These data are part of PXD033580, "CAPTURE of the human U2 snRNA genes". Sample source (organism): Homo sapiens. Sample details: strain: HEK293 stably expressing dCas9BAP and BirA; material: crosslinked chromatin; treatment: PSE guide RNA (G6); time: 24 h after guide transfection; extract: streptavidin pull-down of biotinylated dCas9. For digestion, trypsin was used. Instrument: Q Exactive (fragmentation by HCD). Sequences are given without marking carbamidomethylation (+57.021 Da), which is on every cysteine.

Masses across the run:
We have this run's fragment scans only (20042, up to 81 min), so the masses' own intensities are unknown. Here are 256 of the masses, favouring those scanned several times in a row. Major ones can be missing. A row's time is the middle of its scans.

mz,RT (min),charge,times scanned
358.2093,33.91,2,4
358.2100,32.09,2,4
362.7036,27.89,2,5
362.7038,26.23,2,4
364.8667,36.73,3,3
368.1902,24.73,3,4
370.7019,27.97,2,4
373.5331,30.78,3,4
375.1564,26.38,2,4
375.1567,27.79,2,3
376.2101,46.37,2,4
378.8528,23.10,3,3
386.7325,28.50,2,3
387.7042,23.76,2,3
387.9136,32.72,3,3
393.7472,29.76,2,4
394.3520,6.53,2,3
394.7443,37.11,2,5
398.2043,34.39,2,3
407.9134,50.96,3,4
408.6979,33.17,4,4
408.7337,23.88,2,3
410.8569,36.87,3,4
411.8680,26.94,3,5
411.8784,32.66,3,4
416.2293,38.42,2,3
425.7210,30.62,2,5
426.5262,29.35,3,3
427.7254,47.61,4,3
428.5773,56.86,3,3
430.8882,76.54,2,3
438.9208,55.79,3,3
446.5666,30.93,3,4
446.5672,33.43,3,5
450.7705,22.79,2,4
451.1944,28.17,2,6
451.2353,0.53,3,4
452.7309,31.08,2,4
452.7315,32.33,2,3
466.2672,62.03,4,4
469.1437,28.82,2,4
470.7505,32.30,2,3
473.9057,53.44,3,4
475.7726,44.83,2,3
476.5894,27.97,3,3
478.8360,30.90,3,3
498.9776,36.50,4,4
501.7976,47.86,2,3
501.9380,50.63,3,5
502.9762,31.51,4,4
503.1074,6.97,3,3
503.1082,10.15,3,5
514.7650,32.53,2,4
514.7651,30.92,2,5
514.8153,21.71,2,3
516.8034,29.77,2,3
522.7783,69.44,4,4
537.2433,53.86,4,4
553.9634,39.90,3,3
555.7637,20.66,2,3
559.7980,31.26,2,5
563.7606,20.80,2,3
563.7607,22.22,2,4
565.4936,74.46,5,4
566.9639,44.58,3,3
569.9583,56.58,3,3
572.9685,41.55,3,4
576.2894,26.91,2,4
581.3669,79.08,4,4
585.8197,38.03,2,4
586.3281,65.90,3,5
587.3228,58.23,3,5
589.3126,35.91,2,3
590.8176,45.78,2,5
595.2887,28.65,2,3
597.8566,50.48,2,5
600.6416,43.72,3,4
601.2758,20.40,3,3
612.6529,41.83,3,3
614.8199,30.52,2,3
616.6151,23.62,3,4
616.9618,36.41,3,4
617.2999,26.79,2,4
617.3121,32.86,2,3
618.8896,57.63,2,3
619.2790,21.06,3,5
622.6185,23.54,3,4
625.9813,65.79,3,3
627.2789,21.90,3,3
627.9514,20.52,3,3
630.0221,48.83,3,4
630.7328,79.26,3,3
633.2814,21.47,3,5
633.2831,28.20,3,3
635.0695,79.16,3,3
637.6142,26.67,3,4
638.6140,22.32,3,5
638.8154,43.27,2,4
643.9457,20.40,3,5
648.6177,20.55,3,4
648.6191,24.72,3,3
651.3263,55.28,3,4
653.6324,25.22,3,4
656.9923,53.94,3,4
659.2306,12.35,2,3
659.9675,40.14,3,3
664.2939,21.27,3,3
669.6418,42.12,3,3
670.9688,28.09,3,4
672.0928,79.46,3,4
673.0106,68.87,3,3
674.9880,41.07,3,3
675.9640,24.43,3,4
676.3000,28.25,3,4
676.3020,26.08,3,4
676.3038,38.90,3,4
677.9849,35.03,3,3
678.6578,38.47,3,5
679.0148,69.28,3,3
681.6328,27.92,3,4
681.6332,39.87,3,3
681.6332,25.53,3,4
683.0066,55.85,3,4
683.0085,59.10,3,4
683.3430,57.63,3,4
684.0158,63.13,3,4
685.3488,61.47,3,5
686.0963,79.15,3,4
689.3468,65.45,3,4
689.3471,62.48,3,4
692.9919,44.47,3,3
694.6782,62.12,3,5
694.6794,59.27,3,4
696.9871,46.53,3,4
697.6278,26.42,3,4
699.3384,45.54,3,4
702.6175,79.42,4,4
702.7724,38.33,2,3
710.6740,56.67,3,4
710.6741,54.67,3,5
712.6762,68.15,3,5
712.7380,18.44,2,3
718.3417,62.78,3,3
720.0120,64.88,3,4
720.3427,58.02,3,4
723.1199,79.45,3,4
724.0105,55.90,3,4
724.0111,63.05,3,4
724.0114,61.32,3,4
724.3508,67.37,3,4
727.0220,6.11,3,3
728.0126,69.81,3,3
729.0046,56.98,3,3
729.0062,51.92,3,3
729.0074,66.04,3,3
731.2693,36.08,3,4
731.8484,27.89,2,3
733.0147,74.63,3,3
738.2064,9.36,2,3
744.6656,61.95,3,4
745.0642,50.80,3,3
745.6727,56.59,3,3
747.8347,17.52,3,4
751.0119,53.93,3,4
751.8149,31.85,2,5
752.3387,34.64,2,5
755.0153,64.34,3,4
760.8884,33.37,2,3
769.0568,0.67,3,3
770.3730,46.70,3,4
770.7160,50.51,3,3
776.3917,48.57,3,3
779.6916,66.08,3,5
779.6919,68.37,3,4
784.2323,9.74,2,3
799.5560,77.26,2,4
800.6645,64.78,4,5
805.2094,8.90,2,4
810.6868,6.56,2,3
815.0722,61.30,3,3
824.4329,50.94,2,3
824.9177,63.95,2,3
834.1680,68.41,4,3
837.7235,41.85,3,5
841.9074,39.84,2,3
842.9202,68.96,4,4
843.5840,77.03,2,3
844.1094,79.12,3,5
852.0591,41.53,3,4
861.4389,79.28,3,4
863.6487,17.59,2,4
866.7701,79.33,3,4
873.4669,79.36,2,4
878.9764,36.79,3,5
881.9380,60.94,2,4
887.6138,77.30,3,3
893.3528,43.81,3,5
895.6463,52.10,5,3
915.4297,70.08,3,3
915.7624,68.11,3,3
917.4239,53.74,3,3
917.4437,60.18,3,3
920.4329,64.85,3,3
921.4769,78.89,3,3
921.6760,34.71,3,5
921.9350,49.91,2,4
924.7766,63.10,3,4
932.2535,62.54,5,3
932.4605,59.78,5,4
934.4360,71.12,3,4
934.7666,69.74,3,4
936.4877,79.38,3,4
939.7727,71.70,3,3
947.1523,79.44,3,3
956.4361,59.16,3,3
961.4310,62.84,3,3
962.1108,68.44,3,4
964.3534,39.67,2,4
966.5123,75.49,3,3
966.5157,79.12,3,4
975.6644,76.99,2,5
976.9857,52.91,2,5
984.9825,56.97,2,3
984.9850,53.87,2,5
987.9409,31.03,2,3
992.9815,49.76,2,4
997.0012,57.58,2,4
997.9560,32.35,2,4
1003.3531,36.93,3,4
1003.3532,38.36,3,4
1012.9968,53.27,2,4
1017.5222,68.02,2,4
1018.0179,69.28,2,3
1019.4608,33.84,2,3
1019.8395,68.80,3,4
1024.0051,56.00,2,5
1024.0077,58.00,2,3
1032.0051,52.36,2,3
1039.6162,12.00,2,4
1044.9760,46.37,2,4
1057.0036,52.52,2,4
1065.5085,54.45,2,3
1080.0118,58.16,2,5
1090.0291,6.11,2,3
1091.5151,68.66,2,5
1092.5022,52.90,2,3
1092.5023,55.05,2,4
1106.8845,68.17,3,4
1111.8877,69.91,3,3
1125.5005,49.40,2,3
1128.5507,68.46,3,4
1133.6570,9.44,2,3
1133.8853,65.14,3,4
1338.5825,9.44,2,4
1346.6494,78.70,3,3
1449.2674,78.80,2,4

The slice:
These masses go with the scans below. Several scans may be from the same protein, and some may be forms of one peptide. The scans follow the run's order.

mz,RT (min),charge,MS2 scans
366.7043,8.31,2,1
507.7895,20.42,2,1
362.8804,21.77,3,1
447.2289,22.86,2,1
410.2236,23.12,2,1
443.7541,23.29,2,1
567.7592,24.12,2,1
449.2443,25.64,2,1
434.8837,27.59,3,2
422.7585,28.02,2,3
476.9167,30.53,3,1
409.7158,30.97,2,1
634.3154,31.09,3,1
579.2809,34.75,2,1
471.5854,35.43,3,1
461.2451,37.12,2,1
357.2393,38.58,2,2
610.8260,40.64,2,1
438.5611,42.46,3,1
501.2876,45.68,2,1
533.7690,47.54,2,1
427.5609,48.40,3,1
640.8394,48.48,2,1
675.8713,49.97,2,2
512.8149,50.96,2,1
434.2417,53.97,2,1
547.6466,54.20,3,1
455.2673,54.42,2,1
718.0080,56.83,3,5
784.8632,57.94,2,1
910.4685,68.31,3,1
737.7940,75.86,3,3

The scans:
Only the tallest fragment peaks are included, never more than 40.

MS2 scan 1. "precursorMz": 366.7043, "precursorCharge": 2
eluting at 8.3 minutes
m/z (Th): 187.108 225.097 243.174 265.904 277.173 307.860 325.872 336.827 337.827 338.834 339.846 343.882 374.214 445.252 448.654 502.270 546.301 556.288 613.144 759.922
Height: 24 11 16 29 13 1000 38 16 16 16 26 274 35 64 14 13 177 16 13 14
Interpretation: VSATAGAR
Confidence in the match: 0.85
From: Melanoma-associated antigen B10 (MAGEB10, Q96LZ2)
Annotation: y4 374.21, y6 546.30, b2 187.11

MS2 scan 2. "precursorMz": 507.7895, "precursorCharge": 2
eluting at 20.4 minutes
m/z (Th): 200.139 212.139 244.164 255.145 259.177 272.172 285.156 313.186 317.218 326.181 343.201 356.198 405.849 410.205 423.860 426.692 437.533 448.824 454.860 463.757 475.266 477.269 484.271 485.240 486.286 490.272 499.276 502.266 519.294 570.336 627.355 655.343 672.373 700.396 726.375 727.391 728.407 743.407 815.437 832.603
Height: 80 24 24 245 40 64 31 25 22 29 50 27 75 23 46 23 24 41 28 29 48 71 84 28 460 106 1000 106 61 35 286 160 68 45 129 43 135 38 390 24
Interpretation: RVSELSAPR
Confidence in the match: 0.40
Could also be: QLTKSNAPR - 0.20
Another sequence also explains some of the peaks.
From: Mitochondrial carnitine/acylcarnitine carrier protein (SLC25A20, O43772), if the peptide is right
Annotation for the leading candidate: y2 272.17, b6 672.37, b7 743.41, y2-NH3 255.15, b3-NH3 326.18, b6-NH3 655.34, b7-NH3 726.38, prec-NH3++ 499.28

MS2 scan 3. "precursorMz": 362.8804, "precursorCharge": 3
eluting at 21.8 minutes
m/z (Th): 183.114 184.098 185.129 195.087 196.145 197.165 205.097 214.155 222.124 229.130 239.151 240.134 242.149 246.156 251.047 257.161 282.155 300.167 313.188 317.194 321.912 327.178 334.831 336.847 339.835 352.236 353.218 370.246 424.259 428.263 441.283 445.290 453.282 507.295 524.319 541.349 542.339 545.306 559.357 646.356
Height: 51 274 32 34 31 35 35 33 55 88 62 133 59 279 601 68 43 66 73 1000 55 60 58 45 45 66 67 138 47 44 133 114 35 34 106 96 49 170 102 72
Interpretation: KQLATK(+100.02)AAR
Confidence in the match: 0.90
From: Histone H3.1 (H3C1, P68431) (or a close relative)
Annotation: y2 246.16, y3 317.19, y4 545.31, y5 646.36, b2 257.16, b3 370.25, b4 441.28, y2-NH3 229.13, y3-NH3 300.17, b2-H2O 239.15, b2-NH3 240.13, b3-H2O 352.24, b3-NH3 353.22, b4-NH3 424.26, b5-H2O 524.32, int. LA 185.13, int. QL-CO 214.16, int. QL 242.15, int. QLA 313.19

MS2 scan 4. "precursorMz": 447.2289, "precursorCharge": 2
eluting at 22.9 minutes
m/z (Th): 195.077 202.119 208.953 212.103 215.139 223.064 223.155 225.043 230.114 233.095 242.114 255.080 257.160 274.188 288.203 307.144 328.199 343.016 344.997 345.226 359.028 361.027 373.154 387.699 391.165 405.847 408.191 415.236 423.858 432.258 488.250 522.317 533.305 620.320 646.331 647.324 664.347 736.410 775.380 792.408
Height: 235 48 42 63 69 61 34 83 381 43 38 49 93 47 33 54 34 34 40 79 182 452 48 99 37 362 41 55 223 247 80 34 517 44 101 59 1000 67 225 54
Interpretation: TQMTSAVR
Confidence in the match: 0.99
From: DNA-dependent protein kinase catalytic subunit (PRKDC, P78527)
Annotation: y2 274.19, y3 345.23, y4 432.26, y5 533.31, y6 664.35, y7 792.41, b2 230.11, y2-NH3 257.16, y3-NH3 328.20, y6-H2O 646.33, y6-NH3 647.32, y7-NH3 775.38, y7-H2O++ 387.70, b2-H2O 212.10, a2 202.12, int. MT 233.10, int. MTSA 391.17

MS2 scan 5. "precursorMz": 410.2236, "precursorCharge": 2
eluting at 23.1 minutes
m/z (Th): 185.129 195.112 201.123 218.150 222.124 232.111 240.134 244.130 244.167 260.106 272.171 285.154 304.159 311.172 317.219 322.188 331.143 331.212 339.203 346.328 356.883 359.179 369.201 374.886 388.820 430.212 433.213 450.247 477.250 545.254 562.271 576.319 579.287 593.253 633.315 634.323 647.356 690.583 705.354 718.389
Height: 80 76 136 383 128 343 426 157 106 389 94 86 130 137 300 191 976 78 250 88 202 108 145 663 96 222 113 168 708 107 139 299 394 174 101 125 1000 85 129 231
Interpretation: TAAVCVAK
Confidence in the match: 0.99
From: AP-2 complex subunit beta (AP2B1, P63010) (or a close relative)
Annotation: y2 218.15, y3 317.22, y4 477.25, y5 576.32, y6 647.36, y7 718.39, b3 244.13, y2-NH3 201.12, int. AVC 331.14, int. AVCV 430.21

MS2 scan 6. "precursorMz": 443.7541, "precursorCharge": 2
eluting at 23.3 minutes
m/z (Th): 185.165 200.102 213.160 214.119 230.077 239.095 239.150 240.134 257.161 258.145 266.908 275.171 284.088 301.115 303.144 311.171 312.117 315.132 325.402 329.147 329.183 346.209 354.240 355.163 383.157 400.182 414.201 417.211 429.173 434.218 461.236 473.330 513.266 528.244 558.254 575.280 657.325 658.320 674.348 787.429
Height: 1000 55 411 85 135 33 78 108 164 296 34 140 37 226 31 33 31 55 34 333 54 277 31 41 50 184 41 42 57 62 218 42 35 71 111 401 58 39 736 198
Interpretation: VLVNDAQK
Confidence in the match: 0.99
From: Transcription intermediary factor 1-beta (TRIM28, Q13263)
Annotation: y2 275.17, y3 346.21, y4 461.24, y5 575.28, y6 674.35, y7 787.43, b2 213.16, y2-H2O 257.16, y2-NH3 258.15, y3-NH3 329.18, y5-NH3 558.25, y6-NH3 657.33, a2 185.17, int. AQ 200.10, int. VN 214.12, int. ND 230.08, int. NDA 301.12, int. DAQ 315.13, int. VND 329.15, int. VNDA 400.18, int. NDAQ 429.17

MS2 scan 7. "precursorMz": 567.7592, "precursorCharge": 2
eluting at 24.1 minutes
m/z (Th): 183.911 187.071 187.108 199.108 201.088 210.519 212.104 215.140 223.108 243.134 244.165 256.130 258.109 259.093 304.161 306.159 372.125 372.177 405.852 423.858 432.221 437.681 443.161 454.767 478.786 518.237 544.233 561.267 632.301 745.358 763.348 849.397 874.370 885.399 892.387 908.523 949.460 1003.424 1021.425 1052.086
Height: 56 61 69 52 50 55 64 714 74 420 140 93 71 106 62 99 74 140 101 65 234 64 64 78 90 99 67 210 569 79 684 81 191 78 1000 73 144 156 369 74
Interpretation: IEEMAEQER
Confidence in the match: 0.99
From: Nuclear pore complex protein Nup133 (NUP133, Q8WUM0)
Annotation: y2 304.16, y3 432.22, y4 561.27, y5 632.30, y6 763.35, y7 892.39, y8 1021.43, b2 243.13, b3 372.18, y4-NH3 544.23, y7-H2O 874.37, y8-H2O 1003.42, a2 215.14, int. AE 201.09, int. EQ 258.11, int. EE 259.09

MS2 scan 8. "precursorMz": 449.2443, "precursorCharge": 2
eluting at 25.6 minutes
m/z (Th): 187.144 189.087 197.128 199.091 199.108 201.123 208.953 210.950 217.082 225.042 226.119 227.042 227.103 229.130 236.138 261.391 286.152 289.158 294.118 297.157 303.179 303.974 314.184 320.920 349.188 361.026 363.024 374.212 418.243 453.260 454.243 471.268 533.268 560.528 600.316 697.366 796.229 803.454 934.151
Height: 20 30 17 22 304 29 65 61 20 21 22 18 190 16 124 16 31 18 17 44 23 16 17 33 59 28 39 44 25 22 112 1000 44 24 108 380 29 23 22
Interpretation: SLPEPAQR
Confidence in the match: 0.99
From: Midasin (MDN1, Q9NU22)
Annotation: y2 303.18, y3 374.21, y4 471.27, y4++ 236.14, y5 600.32, y6 697.37, y6++ 349.19, b2 201.12, y2-NH3 286.15, y4-H2O 453.26, y4-NH3 454.24, int. PE-CO 199.11, int. PE 227.10, int. PAQ 297.16

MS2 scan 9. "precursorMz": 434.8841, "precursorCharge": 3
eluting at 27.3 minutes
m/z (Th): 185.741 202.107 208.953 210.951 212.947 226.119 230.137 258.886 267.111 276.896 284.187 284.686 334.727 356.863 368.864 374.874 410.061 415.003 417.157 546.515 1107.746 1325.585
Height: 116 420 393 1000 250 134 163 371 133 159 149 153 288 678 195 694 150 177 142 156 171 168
Interpretation: unidentified

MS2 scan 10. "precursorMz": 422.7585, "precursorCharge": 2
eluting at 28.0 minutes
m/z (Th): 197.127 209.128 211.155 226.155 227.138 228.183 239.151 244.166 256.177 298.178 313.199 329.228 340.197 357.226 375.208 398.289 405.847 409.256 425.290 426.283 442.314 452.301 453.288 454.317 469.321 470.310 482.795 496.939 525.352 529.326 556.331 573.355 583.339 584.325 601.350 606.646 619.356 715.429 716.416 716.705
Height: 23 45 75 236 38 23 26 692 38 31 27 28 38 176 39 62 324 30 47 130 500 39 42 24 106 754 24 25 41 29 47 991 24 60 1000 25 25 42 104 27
Interpretation: RVTIMPK
Confidence in the match: 0.98
From: Histone H3.1 (H3C1, P68431) (or a close relative)
Annotation: y2 244.17, y3 375.21, b2 256.18, b3 357.23, b4 470.31, b5 601.35, y2-H2O 226.16, y2-NH3 227.14, b2-NH3 239.15, b3-NH3 340.20, b4-H2O 452.30, b4-NH3 453.29, b5-H2O 583.34, b5-NH3 584.33, a2 228.18, a3 329.23, a4 442.31, a5 573.36

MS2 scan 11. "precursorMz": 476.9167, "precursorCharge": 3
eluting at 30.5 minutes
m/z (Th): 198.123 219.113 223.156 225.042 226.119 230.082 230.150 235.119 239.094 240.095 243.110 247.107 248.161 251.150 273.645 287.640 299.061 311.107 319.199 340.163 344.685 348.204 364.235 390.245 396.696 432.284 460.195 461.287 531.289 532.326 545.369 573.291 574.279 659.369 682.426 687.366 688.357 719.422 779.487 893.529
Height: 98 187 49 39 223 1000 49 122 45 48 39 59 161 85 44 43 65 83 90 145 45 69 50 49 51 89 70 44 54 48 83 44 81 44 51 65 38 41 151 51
Interpretation: YM(+15.99)PQNPHIIATK
Confidence in the match: 0.99
From: Histone-binding protein RBBP7 (RBBP7, Q16576)
Annotation: y2 248.16, y3 319.20, y4 432.28, y5 545.37, y6 682.43, y7 779.49, y7++ 390.25, y8 893.53, b2 311.11, y2-H2O 230.15, b2-CH4SO 247.11, int. PQN 340.16, int. PHI 348.20, int. HII 364.24, int. PHII 461.29, int. PHIIA 532.33, int. PQNPH 574.28, int. PQNPHI 687.37

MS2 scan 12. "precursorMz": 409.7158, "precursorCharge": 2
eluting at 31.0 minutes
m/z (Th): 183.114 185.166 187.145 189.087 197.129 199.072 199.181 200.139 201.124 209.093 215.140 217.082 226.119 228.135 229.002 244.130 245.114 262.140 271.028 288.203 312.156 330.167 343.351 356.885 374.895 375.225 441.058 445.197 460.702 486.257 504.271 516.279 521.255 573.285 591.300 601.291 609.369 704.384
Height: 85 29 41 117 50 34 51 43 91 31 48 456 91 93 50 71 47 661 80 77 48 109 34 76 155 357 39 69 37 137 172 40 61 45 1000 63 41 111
Interpretation: unassigned

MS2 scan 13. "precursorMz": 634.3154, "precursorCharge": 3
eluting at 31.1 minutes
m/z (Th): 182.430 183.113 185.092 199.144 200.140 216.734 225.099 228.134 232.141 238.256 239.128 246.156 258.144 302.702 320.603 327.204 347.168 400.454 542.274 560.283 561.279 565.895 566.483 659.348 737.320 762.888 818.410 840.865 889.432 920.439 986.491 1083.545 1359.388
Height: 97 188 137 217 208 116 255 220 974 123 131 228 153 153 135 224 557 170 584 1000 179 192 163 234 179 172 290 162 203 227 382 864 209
Interpretation: VQMELCKPPQTSPNSGK
Confidence in the match: 0.75
From: Ras association domain-containing protein 3 (RASSF3, Q86WH2), if the peptide is right
Annotation: y8 818.41, b2 228.13, b7 889.43, b8 986.49, b9 1083.55, b9++ 542.27, y14-H2O++ 762.89, a2 200.14

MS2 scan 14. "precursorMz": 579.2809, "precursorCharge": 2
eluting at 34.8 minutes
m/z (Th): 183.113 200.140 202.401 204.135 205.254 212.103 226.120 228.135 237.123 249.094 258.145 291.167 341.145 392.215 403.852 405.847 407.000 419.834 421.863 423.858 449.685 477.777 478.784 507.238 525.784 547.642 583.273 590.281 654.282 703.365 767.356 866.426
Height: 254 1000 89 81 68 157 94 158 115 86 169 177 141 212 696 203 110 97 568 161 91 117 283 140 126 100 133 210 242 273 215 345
Interpretation: NIYLM(+15.99)DTSGK
Confidence in the match: 0.99
From: Replication protein A 70 kDa DNA-binding subunit (RPA1, P27694)
Annotation: y2 204.14, y3 291.17, y4 392.22, y5 507.24, y6 654.28, y7 767.36, b2 228.14, y6-CH4SO 590.28, y7-CH4SO 703.37, y8-CH4SO 866.43, a2 200.14

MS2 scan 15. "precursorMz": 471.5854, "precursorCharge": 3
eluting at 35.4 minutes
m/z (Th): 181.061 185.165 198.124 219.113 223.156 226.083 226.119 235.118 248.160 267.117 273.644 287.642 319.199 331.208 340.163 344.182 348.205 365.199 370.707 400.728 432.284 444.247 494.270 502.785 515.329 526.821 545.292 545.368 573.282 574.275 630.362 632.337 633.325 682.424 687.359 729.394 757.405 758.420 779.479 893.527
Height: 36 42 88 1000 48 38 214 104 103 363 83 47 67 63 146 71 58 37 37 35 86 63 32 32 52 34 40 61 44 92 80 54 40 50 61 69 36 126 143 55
Relative to scan 11, the neutral mass is about 15.99 Da lighter. Recurring here: that scan's y2, y3, y4, y5, y6, y7 and y8.
Interpretation: YMPQNPHIIATK
Confidence in the match: 0.99
From: Histone-binding protein RBBP7 (RBBP7, Q16576)
Annotation: y2 248.16, y3 319.20, y4 432.28, y5 545.37, y6 682.42, y7 779.48, y8 893.53, y9-NH3++ 502.79, a2 267.12, int. PQN 340.16, int. PHI 348.21, int. PQNPH 574.28, int. PQNPHI 687.36

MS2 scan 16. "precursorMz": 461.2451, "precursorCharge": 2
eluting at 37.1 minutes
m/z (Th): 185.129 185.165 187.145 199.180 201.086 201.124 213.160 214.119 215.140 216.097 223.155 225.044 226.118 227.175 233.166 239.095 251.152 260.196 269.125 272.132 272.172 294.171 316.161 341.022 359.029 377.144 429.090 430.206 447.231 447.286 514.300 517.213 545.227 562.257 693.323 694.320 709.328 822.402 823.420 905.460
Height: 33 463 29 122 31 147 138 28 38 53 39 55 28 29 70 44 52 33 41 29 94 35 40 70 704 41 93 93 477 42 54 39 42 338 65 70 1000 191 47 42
Interpretation: VLFDNTGR
Confidence in the match: 0.99
From: AP-1 complex subunit mu-1 (AP1M1, Q9BXS5)
Annotation: y4 447.23, y5 562.26, y6 709.33, b2 213.16, y3-NH3 316.16, y4-NH3 430.21, y5-NH3 545.23, a2 185.17, int. NT 216.10, int. FDN 377.14

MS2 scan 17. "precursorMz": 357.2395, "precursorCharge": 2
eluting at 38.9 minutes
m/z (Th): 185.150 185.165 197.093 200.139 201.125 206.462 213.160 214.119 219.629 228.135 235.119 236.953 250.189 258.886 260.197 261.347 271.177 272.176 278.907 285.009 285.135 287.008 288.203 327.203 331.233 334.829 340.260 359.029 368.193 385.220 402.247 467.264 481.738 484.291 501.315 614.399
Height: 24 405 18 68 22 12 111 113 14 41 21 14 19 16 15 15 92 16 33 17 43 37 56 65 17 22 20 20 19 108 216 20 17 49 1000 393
Interpretation: VLVGGLR
Confidence in the match: 0.95
From: Ephrin type-B receptor 6 (EPHB6, O15197)
Annotation: y2 288.20, y4 402.25, y5 501.32, y6 614.40, b2 213.16, y2-NH3 271.18, y4-NH3 385.22, y5-NH3 484.29, a2 185.17, int. VGG 214.12, int. GGL 228.14, int. LVGG 327.20

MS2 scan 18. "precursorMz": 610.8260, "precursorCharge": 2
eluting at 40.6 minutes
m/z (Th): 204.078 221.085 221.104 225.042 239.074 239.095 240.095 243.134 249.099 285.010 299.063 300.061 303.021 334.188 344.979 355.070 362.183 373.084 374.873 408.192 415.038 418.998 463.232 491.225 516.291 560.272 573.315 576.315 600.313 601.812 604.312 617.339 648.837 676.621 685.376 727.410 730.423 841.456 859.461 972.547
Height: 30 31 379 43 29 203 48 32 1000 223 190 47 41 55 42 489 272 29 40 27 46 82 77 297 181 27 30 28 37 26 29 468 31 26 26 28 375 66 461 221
Interpretation: (-17.03)-QHLEITGGQVR
Confidence in the match: 0.99
From: Glutamine--tRNA ligase (QARS1, P47897)
Annotation: y5 516.29, y6 617.34, y7 730.42, y8 859.46, y9 972.55, b2 249.10, b3 362.18, b4 491.23, b5 604.31, y6-NH3 600.31, y8-H2O 841.46, a2 221.10, a3 334.19, a4 463.23, a5 576.32, prec-H2O++ 601.81, int. LE 243.13

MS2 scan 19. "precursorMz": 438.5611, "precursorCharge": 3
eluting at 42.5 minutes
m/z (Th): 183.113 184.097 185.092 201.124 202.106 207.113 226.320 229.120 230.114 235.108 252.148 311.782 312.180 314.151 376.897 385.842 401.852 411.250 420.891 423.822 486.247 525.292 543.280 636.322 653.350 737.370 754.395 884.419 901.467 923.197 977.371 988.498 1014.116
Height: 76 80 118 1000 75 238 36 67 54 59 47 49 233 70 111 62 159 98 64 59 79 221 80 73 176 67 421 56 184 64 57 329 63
Interpretation: DLPSFTQNVHR
Confidence in the match: 0.99
From: Exportin-6 (XPO6, Q96QU8)
Annotation: y2 312.18, y3 411.25, y4 525.29, y5 653.35, y6 754.40, y7 901.47, y8 988.50, y9++ 543.28, b2 229.12, y5-NH3 636.32, y6-NH3 737.37, a2 201.12, int. PS 185.09, int. SF-CO 207.11, int. TQ 230.11, int. SF 235.11

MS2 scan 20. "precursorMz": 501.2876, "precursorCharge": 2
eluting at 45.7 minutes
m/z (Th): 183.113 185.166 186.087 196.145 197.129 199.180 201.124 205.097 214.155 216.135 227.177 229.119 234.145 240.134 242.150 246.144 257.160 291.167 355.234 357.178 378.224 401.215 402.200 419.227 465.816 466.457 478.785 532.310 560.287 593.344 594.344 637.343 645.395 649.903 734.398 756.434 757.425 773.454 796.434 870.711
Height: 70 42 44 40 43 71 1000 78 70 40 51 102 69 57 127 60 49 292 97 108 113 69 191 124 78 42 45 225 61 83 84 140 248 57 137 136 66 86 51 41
Interpretation: DLQLLQGSK
Confidence in the match: 0.99
From: Fanconi anemia group I protein (FANCI, Q9NVI1)
Annotation: y2 234.15, y3 291.17, y4 419.23, y5 532.31, y6 645.40, y7 773.45, b2 229.12, b3 357.18, y2-H2O 216.14, y4-H2O 401.22, y4-NH3 402.20, y7-NH3 756.43, y7-H2O++ 378.22, a2 201.12, int. QG 186.09, int. LL-CO 199.18, int. LQ-CO 214.16, int. LL 227.18, int. LQ 242.15, int. LQL 355.23

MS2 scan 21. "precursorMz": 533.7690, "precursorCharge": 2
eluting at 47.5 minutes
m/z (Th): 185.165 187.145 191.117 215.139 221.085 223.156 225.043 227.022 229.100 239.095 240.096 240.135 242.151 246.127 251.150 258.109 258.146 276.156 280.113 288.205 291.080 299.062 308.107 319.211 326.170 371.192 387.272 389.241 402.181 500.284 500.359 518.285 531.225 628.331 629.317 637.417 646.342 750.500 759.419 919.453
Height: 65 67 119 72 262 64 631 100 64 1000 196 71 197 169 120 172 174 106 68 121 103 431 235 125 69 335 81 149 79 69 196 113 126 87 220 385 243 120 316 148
Interpretation: FCIQEIEK
Confidence in the match: 0.99
From: RRP12-like protein (RRP12, Q5JTH9)
Annotation: y2 276.16, y3 389.24, y4 518.29, y5 646.34, y6 759.42, y7 919.45, b2 308.11, y2-H2O 258.15, y5-H2O 628.33, y5-NH3 629.32, a2 280.11, int. IQE 371.19, int. CIQ 402.18, int. CIQE 531.23

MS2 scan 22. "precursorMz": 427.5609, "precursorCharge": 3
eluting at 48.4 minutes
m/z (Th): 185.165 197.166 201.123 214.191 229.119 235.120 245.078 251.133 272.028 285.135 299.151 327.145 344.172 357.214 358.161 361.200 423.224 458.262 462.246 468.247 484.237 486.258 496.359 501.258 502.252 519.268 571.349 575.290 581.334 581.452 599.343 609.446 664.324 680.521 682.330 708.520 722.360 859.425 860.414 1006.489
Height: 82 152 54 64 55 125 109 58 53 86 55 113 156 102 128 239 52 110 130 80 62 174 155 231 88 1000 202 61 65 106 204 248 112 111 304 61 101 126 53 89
Interpretation: KLDELYGTWR
Confidence in the match: 0.99
From: Large ribosomal subunit protein uL4 (RPL4, P36578)
Annotation: y2 361.20, y3 462.25, y4 519.27, y5 682.33, b3 357.21, b4 486.26, b5 599.34, y2-NH3 344.17, y4-H2O 501.26, y4-H2O++ 251.13, y5-H2O 664.32, b4-H2O 468.25, b4-NH3++ 235.12, b5-H2O 581.33, a2 214.19, a4 458.26, a5 571.35, int. LD-CO 201.12, int. LD 229.12, int. DE 245.08, int. LDE 358.16
Another precursor seems to contribute: VLSAPPHFHFGQTNR, charge 4, m/z 427.73; its peaks: y5 575.29, y6 722.36, y7 859.43, y8 1006.49

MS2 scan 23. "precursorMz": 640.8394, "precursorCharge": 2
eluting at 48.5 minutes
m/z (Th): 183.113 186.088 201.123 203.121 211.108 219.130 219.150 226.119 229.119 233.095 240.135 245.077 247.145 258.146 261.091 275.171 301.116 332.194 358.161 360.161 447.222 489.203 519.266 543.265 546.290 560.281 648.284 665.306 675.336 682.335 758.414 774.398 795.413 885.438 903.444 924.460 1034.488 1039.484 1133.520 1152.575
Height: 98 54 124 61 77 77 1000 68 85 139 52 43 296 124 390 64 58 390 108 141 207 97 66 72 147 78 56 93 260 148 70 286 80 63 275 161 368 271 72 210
Interpretation: KLDELYGTWR
Confidence in the match: 0.99
From: Large ribosomal subunit protein uL4 (RPL4, P36578)
Annotation: y4 519.27, y5 682.34, y6 795.41, y7 924.46, y8 1039.48, y9 1152.58, y5-NH3 665.31, b8-NH3 903.44
Another precursor seems to contribute: FVMEVEVDGQK, charge 2, m/z 640.82; its peaks: b2 247.15, y2 275.17, y3 332.19, y4 447.22, y5 546.29, y6 675.34, y7 774.40, y9 1034.49

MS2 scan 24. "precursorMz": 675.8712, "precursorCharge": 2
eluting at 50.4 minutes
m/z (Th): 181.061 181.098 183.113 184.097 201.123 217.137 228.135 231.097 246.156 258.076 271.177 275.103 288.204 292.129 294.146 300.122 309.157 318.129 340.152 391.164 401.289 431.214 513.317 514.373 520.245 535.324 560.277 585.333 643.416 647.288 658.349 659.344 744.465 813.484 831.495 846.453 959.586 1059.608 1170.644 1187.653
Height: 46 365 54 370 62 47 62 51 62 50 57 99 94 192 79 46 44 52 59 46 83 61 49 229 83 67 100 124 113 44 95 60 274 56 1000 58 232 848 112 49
Interpretation: YQK(+100.02)STELLIR
Confidence in the match: 0.90
From: Histone H3.1 (H3C1, P68431) (or a close relative)
Annotation: y2 288.20, y3 401.29, y4 514.37, y5 643.42, y6 744.47, y7 831.50, y8 1059.61, b2 292.13, b3 520.25, y2-NH3 271.18, y7-H2O 813.48, y9-NH3 1170.64, y9-H2O++ 585.33, b2-NH3 275.10, int. TE 231.10, int. STE-H2O 300.12, int. STE 318.13, int. STEL 431.21

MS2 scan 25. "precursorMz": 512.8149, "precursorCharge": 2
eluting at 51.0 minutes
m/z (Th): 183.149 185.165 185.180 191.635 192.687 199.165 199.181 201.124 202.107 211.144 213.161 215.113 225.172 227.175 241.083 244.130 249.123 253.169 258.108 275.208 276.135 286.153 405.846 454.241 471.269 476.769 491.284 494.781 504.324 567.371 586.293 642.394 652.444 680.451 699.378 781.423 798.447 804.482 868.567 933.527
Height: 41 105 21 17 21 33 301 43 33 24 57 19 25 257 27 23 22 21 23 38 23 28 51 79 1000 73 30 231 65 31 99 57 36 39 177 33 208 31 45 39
Interpretation: LLVLDPAQR
Confidence in the match: 0.99
From: Cyclin-dependent kinase 9 (CDK9, P50750)
Annotation: y4 471.27, y5 586.29, y6 699.38, y7 798.45, b2 227.18, y2-NH3 286.15, y4-NH3 454.24, y7-NH3 781.42, a2 199.18, int. LV-CO 185.17, int. LV 213.16

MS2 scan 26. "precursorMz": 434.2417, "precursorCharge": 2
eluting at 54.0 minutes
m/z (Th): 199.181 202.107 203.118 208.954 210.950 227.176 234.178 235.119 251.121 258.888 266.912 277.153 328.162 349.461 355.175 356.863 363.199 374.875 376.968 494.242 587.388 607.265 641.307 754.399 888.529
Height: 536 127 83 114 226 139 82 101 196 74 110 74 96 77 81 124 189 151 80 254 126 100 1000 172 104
Interpretation: LLFMTSR
Confidence in the match: 0.99
From: Integrator complex subunit 3 (INTS3, Q68E01)
Annotation: y3 363.20, y4 494.24, y5 641.31, y6 754.40, b2 227.18, a2 199.18

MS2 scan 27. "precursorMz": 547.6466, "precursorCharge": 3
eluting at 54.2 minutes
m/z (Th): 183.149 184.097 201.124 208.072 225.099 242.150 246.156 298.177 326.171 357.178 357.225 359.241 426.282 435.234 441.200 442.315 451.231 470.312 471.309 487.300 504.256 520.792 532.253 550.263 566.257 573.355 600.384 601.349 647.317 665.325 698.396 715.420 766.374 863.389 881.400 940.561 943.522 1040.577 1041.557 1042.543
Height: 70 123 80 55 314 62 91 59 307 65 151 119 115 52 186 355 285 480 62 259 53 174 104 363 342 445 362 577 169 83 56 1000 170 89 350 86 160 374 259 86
Compared with scan 10, the neutral mass is about 796.42 Da heavier. Shared peaks include that scan's b3, b4 and b5. Shifted by that mass: scan 10's y2 to 1040.58 (y8 here).
Interpretation: RVTIMPK(+100.02)DIQLAR
Confidence in the match: 0.90
From: Histone H3.1 (H3C1, P68431) (or a close relative)
Annotation: y2 246.16, y3 359.24, y4 487.30, y5 600.38, y7 943.52, y8 1040.58, y8++ 520.79, b3 357.23, b4 470.31, b5 601.35, b6 698.40, a4 442.32, a5 573.36, int. VT 201.12, int. IQ 242.15, int. PK(+100.02)-CO 298.18, int. PK(+100.02) 326.17, int. DIQ 357.18, int. PK(+100.02)D 441.20

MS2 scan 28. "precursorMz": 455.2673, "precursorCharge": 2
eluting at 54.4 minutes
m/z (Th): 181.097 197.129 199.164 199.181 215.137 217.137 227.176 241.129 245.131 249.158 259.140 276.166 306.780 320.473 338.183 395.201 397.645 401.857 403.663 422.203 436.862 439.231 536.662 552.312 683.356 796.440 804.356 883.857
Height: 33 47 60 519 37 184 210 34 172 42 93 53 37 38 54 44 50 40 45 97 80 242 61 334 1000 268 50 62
Interpretation: LLMLYTR
Confidence in the match: 0.99
From: Nuclear pore complex protein Nup93 (NUP93, Q8N1F7)
Annotation: y2 276.17, y3 439.23, y4 552.31, y5 683.36, y6 796.44, b2 227.18, y2-NH3 259.14, y3-NH3 422.20, a2 199.18, int. LM-CO 217.14, int. LM 245.13

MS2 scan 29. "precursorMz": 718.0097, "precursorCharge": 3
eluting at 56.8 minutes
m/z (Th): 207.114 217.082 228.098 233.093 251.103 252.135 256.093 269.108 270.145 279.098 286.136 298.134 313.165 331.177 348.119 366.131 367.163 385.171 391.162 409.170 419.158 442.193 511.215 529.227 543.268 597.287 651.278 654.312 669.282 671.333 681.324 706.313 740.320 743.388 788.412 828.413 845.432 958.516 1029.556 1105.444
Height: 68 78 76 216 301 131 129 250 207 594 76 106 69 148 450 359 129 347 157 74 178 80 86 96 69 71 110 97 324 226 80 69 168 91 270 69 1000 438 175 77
Interpretation: no reliable match

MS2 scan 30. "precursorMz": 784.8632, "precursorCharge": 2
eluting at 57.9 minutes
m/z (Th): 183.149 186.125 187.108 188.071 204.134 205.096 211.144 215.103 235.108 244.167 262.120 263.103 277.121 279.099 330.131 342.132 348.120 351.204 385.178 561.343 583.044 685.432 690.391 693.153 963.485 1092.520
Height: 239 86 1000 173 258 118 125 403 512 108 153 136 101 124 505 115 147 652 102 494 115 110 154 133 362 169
Interpretation: DVDFEGTDEPIFGK
Confidence in the match: 0.99
From: Exosome RNA helicase MTR4 (MTREX, P42285)
Annotation: y2 204.13, y3 351.20, y5 561.34, y6 690.39, y9 963.49, y10 1092.52, b2 215.10, b3 330.13, y2-H2O 186.13, a2 187.11, int. PI-CO 183.15, int. FG 205.10, int. PI 211.14, int. DF-CO 235.11, int. DF 263.10, int. FE 277.12, int. DEP 342.13

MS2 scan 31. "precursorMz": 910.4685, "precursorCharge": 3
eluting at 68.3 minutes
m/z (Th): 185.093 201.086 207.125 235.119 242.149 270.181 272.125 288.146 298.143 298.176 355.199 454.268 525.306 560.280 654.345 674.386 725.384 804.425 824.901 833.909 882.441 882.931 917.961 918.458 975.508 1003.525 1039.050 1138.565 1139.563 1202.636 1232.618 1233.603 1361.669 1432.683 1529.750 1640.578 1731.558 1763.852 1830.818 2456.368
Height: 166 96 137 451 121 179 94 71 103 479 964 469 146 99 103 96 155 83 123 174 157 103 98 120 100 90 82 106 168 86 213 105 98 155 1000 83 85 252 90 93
Interpretation: (+42.01)-AALGVAEAVAAPHPAEGAETAEAVELSR
Confidence in the match: 0.99
From: Dynein axonemal assembly factor 5 (DNAAF5, Q86Y56)
Annotation: y6 674.39, y9 975.51, y12 1232.62, y13 1361.67, y14 1432.68, y15 1529.75, y16++ 833.91, y17 1763.85, y17++ 882.44, y18++ 917.96, y23++ 1138.57, b2 185.09, b3 298.18, b4 355.20, b5 454.27, b6 525.31, b7 654.35, b8 725.38, y16-H2O++ 824.90, b18-H2O++ 804.43, a3 270.18, int. AE 201.09, int. PH-CO 207.13, int. PH 235.12, int. ALG 242.15, int. AEA 272.13, int. PAE 298.14, y18++ isotope 918.46

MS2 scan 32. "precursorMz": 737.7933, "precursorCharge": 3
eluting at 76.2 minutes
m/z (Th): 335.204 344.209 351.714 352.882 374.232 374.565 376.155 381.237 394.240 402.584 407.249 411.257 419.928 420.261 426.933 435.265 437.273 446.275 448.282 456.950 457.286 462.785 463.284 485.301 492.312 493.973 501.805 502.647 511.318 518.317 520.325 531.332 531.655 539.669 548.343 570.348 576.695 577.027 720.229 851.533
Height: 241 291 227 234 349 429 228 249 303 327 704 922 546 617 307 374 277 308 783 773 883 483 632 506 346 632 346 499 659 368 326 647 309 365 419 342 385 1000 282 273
Interpretation: not identified

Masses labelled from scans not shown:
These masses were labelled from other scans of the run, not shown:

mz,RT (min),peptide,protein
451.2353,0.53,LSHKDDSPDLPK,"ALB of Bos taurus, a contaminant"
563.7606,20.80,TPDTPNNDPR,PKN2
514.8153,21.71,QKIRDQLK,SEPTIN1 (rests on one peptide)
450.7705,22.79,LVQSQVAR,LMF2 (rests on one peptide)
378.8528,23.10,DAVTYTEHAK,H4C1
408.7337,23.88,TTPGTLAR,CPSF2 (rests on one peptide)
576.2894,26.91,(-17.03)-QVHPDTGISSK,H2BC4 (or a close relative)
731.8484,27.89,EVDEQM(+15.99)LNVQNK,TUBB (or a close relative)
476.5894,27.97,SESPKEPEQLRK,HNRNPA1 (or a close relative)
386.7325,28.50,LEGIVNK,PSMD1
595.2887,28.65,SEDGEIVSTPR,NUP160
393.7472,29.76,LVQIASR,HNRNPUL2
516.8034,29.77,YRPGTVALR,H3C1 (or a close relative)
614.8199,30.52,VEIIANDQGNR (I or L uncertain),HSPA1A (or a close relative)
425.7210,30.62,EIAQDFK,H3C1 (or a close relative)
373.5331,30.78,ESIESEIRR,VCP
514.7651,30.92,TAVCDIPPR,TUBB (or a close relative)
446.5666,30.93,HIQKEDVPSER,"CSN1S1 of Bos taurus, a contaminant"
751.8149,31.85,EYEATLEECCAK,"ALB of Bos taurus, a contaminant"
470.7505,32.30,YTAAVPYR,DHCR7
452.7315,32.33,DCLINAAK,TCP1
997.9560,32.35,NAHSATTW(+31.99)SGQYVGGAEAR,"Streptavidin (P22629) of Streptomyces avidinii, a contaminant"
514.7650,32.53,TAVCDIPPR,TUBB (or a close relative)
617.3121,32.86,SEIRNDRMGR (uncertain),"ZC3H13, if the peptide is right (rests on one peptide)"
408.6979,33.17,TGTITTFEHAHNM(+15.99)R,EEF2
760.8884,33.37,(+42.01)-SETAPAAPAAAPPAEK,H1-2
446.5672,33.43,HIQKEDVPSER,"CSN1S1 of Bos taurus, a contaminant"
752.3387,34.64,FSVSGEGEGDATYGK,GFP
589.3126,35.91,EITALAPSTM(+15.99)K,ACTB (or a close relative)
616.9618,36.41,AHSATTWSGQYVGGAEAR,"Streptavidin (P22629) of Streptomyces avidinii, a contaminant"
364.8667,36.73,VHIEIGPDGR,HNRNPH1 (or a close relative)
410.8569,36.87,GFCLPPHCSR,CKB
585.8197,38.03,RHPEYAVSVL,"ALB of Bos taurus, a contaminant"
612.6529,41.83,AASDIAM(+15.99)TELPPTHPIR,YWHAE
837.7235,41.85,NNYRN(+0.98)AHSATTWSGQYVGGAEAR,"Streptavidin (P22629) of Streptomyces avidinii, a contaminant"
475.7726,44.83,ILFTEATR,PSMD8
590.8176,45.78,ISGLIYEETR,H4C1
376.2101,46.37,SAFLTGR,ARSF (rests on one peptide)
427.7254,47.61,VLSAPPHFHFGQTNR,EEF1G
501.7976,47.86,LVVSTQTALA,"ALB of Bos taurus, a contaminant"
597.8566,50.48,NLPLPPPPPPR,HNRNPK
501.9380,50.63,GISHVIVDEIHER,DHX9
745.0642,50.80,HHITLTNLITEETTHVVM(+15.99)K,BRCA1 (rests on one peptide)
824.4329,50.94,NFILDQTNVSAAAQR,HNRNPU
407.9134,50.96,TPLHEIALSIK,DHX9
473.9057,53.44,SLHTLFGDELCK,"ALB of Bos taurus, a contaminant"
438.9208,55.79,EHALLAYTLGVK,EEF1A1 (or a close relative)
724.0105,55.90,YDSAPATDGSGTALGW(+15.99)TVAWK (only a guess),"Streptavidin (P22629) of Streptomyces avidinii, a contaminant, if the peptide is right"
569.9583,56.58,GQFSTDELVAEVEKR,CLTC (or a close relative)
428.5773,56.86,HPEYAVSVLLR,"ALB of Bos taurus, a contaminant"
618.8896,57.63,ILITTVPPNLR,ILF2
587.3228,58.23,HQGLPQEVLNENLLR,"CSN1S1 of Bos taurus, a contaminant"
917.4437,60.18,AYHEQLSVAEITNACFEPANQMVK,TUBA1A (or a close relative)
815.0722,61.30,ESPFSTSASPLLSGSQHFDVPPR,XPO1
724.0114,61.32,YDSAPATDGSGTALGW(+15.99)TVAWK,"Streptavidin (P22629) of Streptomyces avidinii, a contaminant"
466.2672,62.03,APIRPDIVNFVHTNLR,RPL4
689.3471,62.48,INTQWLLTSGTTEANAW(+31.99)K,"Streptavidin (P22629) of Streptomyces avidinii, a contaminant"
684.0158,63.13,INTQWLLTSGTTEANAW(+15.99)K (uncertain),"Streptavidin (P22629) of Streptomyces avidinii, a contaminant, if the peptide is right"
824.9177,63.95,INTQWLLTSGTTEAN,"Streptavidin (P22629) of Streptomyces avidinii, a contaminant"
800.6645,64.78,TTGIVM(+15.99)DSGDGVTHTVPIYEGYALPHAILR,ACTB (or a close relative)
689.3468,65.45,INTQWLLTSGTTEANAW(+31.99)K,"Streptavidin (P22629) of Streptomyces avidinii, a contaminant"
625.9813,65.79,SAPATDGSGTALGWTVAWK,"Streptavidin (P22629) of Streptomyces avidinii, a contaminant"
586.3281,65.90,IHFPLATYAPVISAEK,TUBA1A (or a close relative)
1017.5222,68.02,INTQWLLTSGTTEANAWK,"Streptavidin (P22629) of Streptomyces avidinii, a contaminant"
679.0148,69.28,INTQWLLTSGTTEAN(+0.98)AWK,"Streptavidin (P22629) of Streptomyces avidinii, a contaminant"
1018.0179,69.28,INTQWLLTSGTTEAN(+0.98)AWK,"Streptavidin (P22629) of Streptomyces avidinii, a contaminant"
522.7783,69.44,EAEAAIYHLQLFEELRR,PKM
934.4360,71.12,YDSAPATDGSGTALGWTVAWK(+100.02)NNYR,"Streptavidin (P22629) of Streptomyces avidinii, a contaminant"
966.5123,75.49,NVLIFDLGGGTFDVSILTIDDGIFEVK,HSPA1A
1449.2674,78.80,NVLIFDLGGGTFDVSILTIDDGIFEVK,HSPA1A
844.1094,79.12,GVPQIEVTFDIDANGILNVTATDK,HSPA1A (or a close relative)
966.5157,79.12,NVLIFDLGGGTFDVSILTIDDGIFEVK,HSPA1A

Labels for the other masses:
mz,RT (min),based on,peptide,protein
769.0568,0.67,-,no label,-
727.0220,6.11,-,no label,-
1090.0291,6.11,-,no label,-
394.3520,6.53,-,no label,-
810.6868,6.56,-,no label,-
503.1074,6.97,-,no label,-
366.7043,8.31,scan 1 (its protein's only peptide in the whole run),VSATAGAR,MAGEB10 (rests on one peptide)
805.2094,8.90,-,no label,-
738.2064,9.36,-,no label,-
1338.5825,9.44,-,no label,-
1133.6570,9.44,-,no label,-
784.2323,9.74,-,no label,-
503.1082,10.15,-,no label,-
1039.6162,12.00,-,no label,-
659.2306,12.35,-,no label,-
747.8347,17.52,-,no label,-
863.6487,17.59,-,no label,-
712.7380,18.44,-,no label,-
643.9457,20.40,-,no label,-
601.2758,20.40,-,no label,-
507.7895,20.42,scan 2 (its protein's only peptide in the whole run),RVSELSAPR (only a guess),"SLC25A20, if the peptide is right (rests on one peptide)"
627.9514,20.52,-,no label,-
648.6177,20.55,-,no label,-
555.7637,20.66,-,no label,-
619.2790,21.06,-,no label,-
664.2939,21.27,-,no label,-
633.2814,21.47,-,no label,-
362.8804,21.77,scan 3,KQLATK(+100.02)AAR,H3C1 (or a close relative)
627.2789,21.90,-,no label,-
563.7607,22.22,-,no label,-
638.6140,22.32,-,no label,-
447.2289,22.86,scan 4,TQMTSAVR,PRKDC
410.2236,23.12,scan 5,TAAVCVAK,AP2B1 (or a close relative)
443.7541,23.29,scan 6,VLVNDAQK,TRIM28
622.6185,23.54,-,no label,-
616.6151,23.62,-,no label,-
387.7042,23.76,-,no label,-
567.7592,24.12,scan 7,IEEMAEQER,NUP133
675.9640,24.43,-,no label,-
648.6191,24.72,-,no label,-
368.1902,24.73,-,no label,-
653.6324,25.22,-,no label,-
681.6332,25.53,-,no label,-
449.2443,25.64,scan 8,SLPEPAQR,MDN1
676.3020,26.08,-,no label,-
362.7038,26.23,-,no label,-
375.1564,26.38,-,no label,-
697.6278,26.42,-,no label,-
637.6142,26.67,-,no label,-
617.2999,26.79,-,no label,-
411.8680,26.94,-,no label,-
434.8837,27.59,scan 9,no label,-
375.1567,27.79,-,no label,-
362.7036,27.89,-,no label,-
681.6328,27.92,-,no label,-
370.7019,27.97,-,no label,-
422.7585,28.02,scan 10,RVTIMPK,H3C1 (or a close relative)
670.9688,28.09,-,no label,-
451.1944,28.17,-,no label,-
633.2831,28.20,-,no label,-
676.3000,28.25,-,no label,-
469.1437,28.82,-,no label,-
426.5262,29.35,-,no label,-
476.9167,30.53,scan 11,YM(+15.99)PQNPHIIATK,RBBP7
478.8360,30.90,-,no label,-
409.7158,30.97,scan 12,no label,-
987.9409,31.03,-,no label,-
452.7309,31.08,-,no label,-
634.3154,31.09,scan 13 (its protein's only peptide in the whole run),VQMELCKPPQTSPNSGK (uncertain),"RASSF3, if the peptide is right (rests on one peptide)"
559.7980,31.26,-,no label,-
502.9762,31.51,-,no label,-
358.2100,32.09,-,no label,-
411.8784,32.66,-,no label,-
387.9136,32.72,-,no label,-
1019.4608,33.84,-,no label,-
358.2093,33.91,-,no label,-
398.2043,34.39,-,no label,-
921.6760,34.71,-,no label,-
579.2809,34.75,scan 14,NIYLM(+15.99)DTSGK,RPA1
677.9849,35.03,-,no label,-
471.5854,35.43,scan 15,YMPQNPHIIATK,RBBP7
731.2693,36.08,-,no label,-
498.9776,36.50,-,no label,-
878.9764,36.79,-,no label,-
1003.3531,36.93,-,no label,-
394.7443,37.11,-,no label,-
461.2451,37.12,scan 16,VLFDNTGR,AP1M1
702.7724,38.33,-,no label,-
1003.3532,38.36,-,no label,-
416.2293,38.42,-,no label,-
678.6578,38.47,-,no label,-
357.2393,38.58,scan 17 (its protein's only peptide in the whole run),VLVGGLR,EPHB6 (rests on one peptide)
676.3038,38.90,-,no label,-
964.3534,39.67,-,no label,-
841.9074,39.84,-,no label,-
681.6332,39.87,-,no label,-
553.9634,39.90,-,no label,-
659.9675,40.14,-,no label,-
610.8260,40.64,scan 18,(-17.03)-QHLEITGGQVR,QARS1
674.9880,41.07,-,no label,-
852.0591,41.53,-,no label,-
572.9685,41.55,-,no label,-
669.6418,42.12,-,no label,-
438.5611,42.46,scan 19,DLPSFTQNVHR,XPO6
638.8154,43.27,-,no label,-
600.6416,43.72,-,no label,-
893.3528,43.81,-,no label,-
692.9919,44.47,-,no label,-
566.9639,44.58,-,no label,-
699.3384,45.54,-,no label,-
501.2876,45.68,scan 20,DLQLLQGSK,FANCI
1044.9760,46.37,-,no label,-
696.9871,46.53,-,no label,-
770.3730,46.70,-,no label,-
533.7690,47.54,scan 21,FCIQEIEK,RRP12
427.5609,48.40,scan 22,KLDELYGTWR,RPL4
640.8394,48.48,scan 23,KLDELYGTWR,RPL4
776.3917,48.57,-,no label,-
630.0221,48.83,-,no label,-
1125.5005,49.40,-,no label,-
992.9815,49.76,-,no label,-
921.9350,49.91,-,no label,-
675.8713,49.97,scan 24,YQK(+100.02)STELLIR,H3C1 (or a close relative)
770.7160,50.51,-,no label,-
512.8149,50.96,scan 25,LLVLDPAQR,CDK9
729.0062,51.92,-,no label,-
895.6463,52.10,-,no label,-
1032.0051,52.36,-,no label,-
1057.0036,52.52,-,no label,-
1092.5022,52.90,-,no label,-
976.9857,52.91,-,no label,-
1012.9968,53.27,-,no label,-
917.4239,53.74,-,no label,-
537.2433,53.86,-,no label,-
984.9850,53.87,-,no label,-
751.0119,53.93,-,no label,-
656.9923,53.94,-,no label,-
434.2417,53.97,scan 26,LLFMTSR,INTS3
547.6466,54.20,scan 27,RVTIMPK(+100.02)DIQLAR,H3C1 (or a close relative)
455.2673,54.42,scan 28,LLMLYTR,NUP93
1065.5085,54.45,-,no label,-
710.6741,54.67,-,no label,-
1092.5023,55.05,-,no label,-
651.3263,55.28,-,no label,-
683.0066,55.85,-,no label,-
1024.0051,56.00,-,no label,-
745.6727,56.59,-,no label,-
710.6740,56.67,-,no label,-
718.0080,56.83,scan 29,no label,-
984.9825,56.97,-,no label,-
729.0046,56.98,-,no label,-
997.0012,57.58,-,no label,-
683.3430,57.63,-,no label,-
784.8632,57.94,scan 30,DVDFEGTDEPIFGK,MTREX
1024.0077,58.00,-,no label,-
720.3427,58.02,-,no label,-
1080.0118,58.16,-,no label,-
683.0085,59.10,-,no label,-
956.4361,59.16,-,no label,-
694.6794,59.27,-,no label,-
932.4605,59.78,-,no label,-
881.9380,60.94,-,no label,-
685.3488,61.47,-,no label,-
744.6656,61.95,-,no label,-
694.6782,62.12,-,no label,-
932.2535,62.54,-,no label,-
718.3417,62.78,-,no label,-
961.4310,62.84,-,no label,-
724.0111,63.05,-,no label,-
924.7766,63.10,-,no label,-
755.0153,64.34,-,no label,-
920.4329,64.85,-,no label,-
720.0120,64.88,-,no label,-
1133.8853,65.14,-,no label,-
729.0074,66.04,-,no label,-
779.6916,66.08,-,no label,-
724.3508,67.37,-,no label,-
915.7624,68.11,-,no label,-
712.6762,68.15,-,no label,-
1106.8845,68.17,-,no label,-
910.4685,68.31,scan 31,(+42.01)-AALGVAEAVAAPHPAEGAETAEAVELSR,DNAAF5
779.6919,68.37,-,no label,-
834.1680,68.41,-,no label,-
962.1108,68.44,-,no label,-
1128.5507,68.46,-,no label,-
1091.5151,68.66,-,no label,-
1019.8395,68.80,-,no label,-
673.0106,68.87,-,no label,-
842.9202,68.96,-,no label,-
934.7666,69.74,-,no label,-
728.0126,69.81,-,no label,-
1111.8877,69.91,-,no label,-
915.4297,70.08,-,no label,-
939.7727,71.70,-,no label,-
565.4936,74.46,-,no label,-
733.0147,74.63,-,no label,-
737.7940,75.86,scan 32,no label,-
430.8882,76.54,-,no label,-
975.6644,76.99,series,"likely an ethoxylated polymer, one of a series with steps of C2H4O",-
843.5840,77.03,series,"likely an ethoxylated polymer, one of a series with steps of C2H4O",-
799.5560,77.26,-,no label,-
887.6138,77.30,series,"likely an ethoxylated polymer, one of a series with steps of C2H4O",-
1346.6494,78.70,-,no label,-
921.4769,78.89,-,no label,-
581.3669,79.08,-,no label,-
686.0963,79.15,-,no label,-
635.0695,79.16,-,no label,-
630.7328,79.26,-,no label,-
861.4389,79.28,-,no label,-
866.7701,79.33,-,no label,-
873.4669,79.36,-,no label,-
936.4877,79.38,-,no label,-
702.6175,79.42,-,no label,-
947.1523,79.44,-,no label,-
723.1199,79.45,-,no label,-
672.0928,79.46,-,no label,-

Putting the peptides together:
- Scans 3, 10, 24 and 27: 4 peptides of Histone H3.1 (H3C1, P68431). These scans cover residues 19-27, 55-64 and 117-129 of its 136 residues. Each could also come from a close relative.